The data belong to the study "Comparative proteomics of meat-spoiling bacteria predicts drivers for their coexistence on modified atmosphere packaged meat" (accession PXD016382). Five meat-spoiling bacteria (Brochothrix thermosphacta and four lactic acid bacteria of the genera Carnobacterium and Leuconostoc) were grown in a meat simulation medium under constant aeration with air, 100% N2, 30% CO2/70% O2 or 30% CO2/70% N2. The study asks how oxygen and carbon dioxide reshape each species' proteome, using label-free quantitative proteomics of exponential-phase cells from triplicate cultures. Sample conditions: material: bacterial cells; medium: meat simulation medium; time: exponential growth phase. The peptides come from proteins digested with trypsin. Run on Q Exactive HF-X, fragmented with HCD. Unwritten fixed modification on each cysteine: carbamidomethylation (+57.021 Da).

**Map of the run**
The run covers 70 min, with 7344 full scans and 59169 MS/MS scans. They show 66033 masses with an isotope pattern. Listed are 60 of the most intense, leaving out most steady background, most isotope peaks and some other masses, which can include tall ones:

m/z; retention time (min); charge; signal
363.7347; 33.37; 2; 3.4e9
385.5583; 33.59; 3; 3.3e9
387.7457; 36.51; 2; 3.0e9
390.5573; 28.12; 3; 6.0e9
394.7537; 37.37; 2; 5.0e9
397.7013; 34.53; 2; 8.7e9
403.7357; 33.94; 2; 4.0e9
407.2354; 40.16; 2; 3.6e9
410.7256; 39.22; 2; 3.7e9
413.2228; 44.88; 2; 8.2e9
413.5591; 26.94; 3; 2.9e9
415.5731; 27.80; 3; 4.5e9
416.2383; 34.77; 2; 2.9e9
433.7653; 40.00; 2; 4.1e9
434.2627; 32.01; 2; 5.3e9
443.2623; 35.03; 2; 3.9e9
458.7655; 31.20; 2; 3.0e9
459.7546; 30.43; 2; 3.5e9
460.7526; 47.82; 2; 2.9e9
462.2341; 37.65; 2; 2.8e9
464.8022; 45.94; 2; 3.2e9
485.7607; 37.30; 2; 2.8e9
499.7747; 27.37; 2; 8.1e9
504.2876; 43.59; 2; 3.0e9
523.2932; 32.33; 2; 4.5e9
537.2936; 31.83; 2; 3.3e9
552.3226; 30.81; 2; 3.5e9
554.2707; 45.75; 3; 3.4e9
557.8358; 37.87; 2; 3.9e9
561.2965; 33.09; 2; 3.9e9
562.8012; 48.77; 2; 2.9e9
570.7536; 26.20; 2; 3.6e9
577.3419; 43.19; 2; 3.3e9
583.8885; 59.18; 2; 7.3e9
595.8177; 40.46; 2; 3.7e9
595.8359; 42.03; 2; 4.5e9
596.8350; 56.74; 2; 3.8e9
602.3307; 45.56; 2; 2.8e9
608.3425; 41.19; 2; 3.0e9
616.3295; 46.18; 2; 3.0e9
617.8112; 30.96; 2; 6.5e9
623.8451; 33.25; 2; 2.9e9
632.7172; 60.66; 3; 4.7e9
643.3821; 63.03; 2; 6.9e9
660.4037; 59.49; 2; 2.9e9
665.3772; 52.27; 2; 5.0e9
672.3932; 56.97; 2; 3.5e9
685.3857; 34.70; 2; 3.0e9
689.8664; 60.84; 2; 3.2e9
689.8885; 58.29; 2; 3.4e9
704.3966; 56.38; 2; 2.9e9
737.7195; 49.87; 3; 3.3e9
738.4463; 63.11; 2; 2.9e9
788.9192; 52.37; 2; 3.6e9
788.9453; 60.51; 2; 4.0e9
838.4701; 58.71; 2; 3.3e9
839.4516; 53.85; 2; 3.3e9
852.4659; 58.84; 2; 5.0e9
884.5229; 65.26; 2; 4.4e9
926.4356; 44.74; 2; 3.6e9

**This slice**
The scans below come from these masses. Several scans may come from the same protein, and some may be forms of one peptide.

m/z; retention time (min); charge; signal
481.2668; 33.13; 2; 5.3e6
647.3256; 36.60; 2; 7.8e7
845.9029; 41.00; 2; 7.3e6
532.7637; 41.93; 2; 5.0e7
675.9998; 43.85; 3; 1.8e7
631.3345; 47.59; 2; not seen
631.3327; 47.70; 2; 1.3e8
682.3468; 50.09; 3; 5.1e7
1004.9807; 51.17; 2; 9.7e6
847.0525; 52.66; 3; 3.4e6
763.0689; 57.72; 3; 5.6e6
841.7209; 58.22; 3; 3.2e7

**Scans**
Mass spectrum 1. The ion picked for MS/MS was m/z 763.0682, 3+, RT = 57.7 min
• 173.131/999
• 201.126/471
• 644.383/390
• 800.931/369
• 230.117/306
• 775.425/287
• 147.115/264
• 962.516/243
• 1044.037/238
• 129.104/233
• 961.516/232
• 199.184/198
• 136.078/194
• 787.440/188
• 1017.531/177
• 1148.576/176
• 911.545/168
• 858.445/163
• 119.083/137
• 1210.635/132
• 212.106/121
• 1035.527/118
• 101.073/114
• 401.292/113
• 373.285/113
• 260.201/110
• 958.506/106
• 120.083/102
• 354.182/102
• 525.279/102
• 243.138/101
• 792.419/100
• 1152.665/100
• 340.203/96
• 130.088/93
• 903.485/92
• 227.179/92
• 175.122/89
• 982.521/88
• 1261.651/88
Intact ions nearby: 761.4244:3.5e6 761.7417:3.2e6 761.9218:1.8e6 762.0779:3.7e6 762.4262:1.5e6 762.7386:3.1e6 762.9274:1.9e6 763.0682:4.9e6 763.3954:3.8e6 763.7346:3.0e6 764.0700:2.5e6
Putative IDs:
1. SIGNTVDPNKIMNQMGADILR [99%]
What each peak is:
  175.122 y1
  401.292 y3
  644.383 y6
  775.425 y7
  903.485 y8
  1017.531 y9
  1148.576 y10
  1261.651 y11
  800.931 y14 2+
  858.445 y15 2+
  958.506 y17 2+
  1044.037 y19 2+
  201.126 b2
  792.419 y14-NH3 2+
  1035.527 y19-NH3 2+
  354.182 b4-H2O
  173.131 a2
  199.184 IL-CO internal
  212.106 PN internal
  227.179 IL internal
  340.203 PNK internal
  101.073 imm. Q

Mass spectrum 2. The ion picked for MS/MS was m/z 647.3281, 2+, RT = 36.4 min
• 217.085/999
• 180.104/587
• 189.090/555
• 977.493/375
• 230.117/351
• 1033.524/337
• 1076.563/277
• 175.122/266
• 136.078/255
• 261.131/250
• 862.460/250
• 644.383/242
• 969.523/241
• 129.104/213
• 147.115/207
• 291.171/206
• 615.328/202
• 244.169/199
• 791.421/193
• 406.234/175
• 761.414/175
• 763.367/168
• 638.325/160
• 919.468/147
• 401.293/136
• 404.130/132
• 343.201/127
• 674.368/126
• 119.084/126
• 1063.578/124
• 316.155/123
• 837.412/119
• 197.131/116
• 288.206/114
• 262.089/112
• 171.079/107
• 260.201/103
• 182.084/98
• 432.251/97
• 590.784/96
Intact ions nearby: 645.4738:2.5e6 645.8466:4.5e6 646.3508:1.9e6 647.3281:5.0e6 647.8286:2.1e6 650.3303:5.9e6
Against scan 1, this peptide measures about 993.54 Da lighter. The peaks in common include scan 1's y1, y3 and y6.
Putative IDs:
1. IM(ox)NQM(ox)GADILR [99%]
What each peak is:
  175.122 y1
  288.206 y2
  401.293 y3
  644.383 y6
  791.421 y7
  1033.524 y9
  590.784 y10 2+
  261.131 b2
  969.523 y9-CH4SO
  197.131 b2-CH4SO
  615.328 p-CH4SO 2+
  638.325 p-H2O 2+
Probable second peptide in the scan: SEVDTSIEEGVK (2+), giving y1 147.115, b2 217.085, b3 316.155, y4 432.251, y7 761.414, y8 862.460, y9 977.493, y10 1076.563

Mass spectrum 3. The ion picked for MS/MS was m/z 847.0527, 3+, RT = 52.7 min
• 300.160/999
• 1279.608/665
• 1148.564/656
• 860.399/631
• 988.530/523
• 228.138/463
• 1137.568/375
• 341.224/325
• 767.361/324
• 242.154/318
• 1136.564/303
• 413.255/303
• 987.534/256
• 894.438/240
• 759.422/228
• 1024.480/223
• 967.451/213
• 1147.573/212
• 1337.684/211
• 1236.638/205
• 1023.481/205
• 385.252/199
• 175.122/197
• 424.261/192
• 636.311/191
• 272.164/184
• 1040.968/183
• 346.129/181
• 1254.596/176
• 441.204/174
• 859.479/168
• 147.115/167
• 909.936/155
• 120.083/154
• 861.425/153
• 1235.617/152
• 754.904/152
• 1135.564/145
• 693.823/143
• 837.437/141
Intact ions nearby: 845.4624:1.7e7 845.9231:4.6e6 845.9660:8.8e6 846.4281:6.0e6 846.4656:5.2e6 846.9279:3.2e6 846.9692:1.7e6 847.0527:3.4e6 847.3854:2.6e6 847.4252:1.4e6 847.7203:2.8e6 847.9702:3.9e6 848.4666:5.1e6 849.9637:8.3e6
Putative IDs:
1. ETDIM(ox)DVWFDSGSSHEGVLNER [90%]
What each peak is:
  175.122 y1
  636.311 y12 2+
  693.823 y13 2+
  767.361 y14 2+
  860.399 y15 2+
  909.936 y16 2+
  967.451 y17 2+
  1040.968 y18 2+
  346.129 b3
  1254.596 y12-NH3
  441.204 b4-H2O
  120.083 imm. F
Probable second peptide in the scan: ADLIMCGATGLNAVER (2+), giving b3 300.160, y8 859.479, y10 987.534, y11 1147.573

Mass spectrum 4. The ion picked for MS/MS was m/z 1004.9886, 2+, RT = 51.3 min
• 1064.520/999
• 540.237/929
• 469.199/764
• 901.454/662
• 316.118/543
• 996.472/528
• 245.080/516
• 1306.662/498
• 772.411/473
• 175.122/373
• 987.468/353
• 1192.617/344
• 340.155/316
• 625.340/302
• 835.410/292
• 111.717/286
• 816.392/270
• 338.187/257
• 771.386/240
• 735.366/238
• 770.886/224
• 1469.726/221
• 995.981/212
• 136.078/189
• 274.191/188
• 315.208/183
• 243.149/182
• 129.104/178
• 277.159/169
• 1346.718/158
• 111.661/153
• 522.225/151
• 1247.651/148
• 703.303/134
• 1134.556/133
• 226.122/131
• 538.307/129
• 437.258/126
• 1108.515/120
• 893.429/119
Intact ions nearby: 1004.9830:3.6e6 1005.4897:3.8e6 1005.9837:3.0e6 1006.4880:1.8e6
Putative IDs:
1. (pyro)-QIDEAYNKYEFSTVYR [90%]
What each peak is:
  175.122 y1
  338.187 y2
  437.258 y3
  538.307 y4
  625.340 y5
  772.411 y6
  901.454 y7
  1064.520 y8
  1192.617 y9
  1306.662 y10
  1469.726 y11
  735.366 y11 2+
  770.886 y12 2+
  835.410 y13 2+
  340.155 b3
  469.199 b4
  540.237 b5
  703.303 b6
  1108.515 b9
  522.225 b5-H2O
  995.981 p-H2O 2+
  996.472 p-NH3 2+
  243.149 NK internal
  245.080 DE internal
  316.118 DEA internal
  136.078 imm. Y
  771.386 y12 2+ isotope

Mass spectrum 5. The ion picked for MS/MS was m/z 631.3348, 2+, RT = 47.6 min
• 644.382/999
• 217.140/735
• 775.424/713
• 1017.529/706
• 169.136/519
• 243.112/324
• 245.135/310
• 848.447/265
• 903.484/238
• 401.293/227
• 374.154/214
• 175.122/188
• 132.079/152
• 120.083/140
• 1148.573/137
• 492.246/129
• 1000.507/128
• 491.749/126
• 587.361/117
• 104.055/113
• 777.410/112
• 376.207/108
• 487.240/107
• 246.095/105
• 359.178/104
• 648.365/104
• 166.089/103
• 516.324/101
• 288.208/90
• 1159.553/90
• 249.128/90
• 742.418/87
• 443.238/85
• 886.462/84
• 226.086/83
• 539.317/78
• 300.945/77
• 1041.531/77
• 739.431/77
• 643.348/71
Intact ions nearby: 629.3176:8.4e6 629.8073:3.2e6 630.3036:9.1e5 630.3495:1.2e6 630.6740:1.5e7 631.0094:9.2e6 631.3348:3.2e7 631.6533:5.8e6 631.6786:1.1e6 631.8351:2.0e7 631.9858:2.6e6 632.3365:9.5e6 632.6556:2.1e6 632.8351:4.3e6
Compared with scan 2, this peptide measures about 31.99 Da lighter. Recurring here: that scan's y1, y2, y3 and y6.
Putative IDs:
1. IMNQMGADILR [99%]
What each peak is:
  175.122 y1
  288.208 y2
  401.293 y3
  516.324 y4
  587.361 y5
  644.382 y6
  775.424 y7
  903.484 y8
  1017.529 y9
  1148.573 y10
  245.135 b2
  359.178 b3
  487.240 b4
  886.462 y8-NH3
  443.238 y8-H2O 2+
  1000.507 y9-NH3
  217.140 a2
  243.112 NQ internal
  246.095 MN internal
  374.154 MNQ internal
  104.055 imm. M
Probable second peptide in the scan: ANKTDLVNSVAEATELSK (3+), giving b6 643.348, y6 648.365, b7 742.418, y7 777.410, y8 848.447

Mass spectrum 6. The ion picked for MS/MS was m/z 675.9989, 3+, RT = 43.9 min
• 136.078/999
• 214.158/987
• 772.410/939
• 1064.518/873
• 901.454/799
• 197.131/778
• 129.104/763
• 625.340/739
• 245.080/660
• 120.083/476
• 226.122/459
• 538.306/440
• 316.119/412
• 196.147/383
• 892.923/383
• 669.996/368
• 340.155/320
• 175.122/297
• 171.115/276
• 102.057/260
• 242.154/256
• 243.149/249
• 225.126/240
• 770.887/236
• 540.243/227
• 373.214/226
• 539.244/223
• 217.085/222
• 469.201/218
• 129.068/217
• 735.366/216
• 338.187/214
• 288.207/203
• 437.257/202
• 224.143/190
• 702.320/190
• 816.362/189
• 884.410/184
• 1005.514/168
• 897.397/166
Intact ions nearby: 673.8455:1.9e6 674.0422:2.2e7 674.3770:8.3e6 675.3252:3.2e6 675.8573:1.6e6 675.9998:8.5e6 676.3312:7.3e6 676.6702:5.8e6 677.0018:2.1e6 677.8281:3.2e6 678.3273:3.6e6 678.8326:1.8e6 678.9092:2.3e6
Compared with scan 4, the neutral mass is about 17.01 Da heavier. The peaks in common include scan 4's y3, y4, y5, y6, y7, y8, y11 2+ and y12 2+.
Putative IDs:
1. QIDEAYNKYEFSTVYR [99%]
What each peak is:
  175.122 y1
  338.187 y2
  437.257 y3
  538.306 y4
  625.340 y5
  772.410 y6
  901.454 y7
  1064.518 y8
  735.366 y11 2+
  770.887 y12 2+
  892.923 y14 2+
  242.154 b2
  224.143 b2-H2O
  225.126 b2-NH3
  340.155 b3-NH3
  469.201 b4-NH3
  540.243 b5-NH3
  702.320 b6-H2O
  816.362 b7-H2O
  214.158 a2
  669.996 p-H2O 3+
  217.085 DE-CO internal
  243.149 NK internal
  245.080 DE internal
  316.119 DEA internal
  102.057 imm. E
  120.083 imm. F
  136.078 imm. Y

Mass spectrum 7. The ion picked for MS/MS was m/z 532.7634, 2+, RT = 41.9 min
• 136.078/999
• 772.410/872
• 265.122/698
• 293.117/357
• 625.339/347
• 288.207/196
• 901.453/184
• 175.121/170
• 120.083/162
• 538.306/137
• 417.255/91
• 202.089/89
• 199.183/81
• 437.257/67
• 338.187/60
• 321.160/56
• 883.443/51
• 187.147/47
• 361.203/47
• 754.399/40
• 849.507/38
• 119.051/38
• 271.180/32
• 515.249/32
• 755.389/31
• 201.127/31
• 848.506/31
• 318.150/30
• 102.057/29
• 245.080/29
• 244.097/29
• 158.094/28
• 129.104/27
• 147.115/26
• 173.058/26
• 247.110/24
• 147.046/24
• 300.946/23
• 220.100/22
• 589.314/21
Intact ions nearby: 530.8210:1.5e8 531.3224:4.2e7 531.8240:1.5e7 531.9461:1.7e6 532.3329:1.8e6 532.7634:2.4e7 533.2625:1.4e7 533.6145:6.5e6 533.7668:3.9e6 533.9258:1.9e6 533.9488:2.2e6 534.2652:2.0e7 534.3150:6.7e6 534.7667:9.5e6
Against scan 6, this peptide measures about 961.46 Da lighter. Recurring here: that scan's y1, y2, y3, y4, y5, y6 and y7.
Putative IDs:
1. YEFSTVYR [99%]
What each peak is:
  175.121 y1
  338.187 y2
  437.257 y3
  538.306 y4
  625.339 y5
  772.410 y6
  901.453 y7
  293.117 b2
  158.094 y1-NH3
  321.160 y2-NH3
  754.399 y6-H2O
  755.389 y6-NH3
  883.443 y7-H2O
  265.122 a2
  201.127 TV internal
  102.057 imm. E
  120.083 imm. F
  136.078 imm. Y

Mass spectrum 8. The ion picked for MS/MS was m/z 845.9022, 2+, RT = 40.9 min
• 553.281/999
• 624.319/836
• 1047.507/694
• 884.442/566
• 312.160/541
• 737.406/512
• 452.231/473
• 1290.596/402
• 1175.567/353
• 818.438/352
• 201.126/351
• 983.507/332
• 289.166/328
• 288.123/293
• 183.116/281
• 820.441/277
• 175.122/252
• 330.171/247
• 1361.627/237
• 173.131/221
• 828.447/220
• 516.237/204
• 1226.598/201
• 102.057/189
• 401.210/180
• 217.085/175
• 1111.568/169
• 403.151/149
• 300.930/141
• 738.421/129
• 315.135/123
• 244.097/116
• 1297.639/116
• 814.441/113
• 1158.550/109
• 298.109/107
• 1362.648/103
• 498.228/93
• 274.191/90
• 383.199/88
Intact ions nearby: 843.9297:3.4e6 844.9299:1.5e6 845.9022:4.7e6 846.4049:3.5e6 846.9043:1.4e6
Putative IDs:
1. LSEADQYM(ox)LATYNR [99%]
What each peak is:
  175.122 y1
  289.166 y2
  452.231 y3
  553.281 y4
  624.319 y5
  737.406 y6
  884.442 y7
  1047.507 y8
  1175.567 y9
  1290.596 y10
  1361.627 y11
  201.126 b2
  330.171 b3
  401.210 b4
  516.237 b5
  820.441 y7-CH4SO
  983.507 y8-CH4SO
  1111.568 y9-CH4SO
  1158.550 y9-NH3
  1226.598 y10-CH4SO
  1297.639 y11-CH4SO
  183.116 b2-H2O
  312.160 b3-H2O
  383.199 b4-H2O
  498.228 b5-H2O
  173.131 a2
  217.085 SE internal
  244.097 DQ internal
  288.123 SEA internal
  315.135 ADQ internal
  403.151 SEAD internal
  102.057 imm. E

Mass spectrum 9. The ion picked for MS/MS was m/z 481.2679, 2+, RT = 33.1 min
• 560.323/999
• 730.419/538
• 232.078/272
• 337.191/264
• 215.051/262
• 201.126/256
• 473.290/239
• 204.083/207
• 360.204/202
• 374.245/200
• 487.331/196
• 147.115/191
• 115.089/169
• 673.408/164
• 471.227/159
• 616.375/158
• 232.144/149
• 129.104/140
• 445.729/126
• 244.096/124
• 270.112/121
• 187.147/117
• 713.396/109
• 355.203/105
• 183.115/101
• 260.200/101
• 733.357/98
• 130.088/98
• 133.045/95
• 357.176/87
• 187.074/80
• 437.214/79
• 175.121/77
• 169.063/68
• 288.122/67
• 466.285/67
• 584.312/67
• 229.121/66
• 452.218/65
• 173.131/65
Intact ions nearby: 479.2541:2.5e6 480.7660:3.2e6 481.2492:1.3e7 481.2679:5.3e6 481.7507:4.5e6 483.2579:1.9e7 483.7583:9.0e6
Putative IDs:
1. EGTISLQGR via the M+1 peak [90%]
What each peak is:
  175.121 y1
  232.144 y2
  360.204 y3
  473.290 y4
  560.323 y5
  673.408 y6
  187.074 b2
  288.122 b3
  169.063 b2-H2O
  270.112 b3-H2O
Probable second peptide in the scan: ACNELNIK (2+), giving y1 147.115, b2 232.078, y2 260.200, y3 374.245, y4 487.331, y5 616.375, y6 730.419

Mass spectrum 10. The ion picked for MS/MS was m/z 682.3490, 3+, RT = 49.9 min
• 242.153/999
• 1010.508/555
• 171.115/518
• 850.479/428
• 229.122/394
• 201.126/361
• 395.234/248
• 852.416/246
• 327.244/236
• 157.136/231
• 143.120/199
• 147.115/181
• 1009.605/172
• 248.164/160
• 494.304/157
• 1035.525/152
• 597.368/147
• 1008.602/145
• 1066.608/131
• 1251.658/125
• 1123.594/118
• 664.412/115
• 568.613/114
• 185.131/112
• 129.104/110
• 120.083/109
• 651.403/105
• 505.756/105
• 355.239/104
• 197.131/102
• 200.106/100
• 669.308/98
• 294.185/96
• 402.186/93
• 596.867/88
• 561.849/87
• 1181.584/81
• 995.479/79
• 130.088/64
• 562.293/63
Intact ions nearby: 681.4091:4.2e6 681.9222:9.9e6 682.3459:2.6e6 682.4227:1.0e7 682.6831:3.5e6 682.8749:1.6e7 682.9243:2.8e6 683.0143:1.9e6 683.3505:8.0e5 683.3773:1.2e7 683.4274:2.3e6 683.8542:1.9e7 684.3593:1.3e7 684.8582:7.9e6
Putative IDs:
1. DLLPEGFTHPSSPNGTFTK [90%]
What each peak is:
  147.115 y1
  248.164 y2
  395.234 y3
  1035.525 y10
  852.416 y16 2+
  568.613 y16 3+
  229.122 b2
  1010.508 b9
  505.756 b9 2+
  129.104 y1-H2O
  130.088 y1-NH3
  201.126 a2
  669.308 PEGFTH internal
  120.083 imm. F
Probable second peptide in the scan: IGALCGEAVVFTK (2+), giving b2 171.115, b3 242.153, b4 355.239, y4 494.304, y6 664.412, y8 850.479, y10 1123.594, y12 1251.658

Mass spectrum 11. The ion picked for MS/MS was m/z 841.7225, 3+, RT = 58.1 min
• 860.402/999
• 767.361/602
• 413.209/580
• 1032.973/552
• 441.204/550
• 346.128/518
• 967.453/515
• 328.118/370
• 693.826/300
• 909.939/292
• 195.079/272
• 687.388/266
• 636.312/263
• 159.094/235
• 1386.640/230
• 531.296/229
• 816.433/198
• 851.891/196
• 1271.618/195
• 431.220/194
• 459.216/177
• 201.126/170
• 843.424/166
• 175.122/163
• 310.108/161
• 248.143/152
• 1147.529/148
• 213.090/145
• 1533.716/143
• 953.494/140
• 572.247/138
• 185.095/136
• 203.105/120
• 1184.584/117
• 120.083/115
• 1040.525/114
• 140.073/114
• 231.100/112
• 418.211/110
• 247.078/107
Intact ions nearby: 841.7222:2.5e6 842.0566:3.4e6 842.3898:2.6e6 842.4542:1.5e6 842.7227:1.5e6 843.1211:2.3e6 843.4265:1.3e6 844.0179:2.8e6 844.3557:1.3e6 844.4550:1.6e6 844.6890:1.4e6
Compared with scan 3, the neutral mass is about 15.99 Da lighter. Recurring here: scan 3's b3, y1, y12 2+, y13 2+, y14 2+, y15 2+, y16 2+ and y17 2+. Shifted by that mass, divided by the ion's charge: scan 3's y18 2+ to 1032.973.
Putative IDs:
1. ETDIMDVWFDSGSSHEGVLNER [99%]
What each peak is:
  175.122 y1
  418.211 y3
  531.296 y4
  687.388 y6
  816.433 y7
  953.494 y8
  1040.525 y9
  1184.584 y11
  1271.618 y12
  636.312 y12 2+
  1386.640 y13
  693.826 y13 2+
  1533.716 y14
  767.361 y14 2+
  860.402 y15 2+
  909.939 y16 2+
  967.453 y17 2+
  1032.973 y18 2+
  231.100 b2
  346.128 b3
  459.216 b4
  851.891 y15-NH3 2+
  213.090 b2-H2O
  328.118 b3-H2O
  441.204 b4-H2O
  572.247 b5-H2O
  203.105 a2
  431.220 a4
  247.078 MD internal
  120.083 imm. F
  159.094 imm. W

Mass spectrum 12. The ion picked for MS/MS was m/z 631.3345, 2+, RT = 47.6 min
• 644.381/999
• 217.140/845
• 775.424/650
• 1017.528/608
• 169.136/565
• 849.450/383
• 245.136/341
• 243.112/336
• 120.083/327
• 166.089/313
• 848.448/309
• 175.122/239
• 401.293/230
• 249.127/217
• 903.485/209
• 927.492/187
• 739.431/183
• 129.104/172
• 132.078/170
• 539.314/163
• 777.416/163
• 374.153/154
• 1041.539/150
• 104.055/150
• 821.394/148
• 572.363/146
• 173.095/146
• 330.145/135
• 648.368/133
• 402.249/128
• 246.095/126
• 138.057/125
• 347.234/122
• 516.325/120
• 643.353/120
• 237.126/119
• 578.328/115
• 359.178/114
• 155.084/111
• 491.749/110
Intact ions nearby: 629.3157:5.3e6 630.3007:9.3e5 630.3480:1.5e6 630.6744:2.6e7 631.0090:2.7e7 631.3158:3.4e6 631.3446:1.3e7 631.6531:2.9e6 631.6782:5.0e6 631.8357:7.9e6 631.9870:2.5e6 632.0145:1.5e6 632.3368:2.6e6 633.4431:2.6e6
Same precursor as scan 5 and at about the same time. Shared peaks include that scan's b3, y1, y3, y4, y6, y7, y8 and y9.
Putative IDs:
1. IMNQMGADILR [99%]
What each peak is:
  175.122 y1
  401.293 y3
  516.325 y4
  644.381 y6
  775.424 y7
  903.485 y8
  1017.528 y9
  245.136 b2
  359.178 b3
  217.140 a2
  243.112 NQ internal
  246.095 MN internal
  374.153 MNQ internal
  104.055 imm. M
Probable second peptide in the scan: ANKTDLVNSVAEATELSK (3+), giving y3 347.234, b6 643.353, y6 648.368, y8 848.448

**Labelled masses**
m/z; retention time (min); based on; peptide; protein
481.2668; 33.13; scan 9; EGTISLQGR via the M+1 peak; addB
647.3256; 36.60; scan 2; IM(ox)NQM(ox)GADILR; ileS
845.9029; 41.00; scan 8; LSEADQYM(ox)LATYNR; ileS
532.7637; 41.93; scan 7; YEFSTVYR; ileS
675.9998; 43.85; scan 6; QIDEAYNKYEFSTVYR; ileS
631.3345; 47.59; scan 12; IMNQMGADILR; ileS
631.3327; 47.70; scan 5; IMNQMGADILR; ileS
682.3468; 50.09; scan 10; DLLPEGFTHPSSPNGTFTK; ileS
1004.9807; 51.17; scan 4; (pyro)-QIDEAYNKYEFSTVYR; ileS
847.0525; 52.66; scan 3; ETDIM(ox)DVWFDSGSSHEGVLNER; ileS
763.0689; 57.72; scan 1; SIGNTVDPNKIMNQMGADILR; ileS
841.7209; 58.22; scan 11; ETDIMDVWFDSGSSHEGVLNER; ileS

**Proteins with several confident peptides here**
- Scans 1, 2, 3, 4, 5, 6, 7, 8, 10, 11 and 12: 7 peptides of Isoleucine--tRNA ligase (ileS, A0A1D2JR27). These scans cover residues 500-540, 597-617, 672-685 and 689-704 of its 926 residues.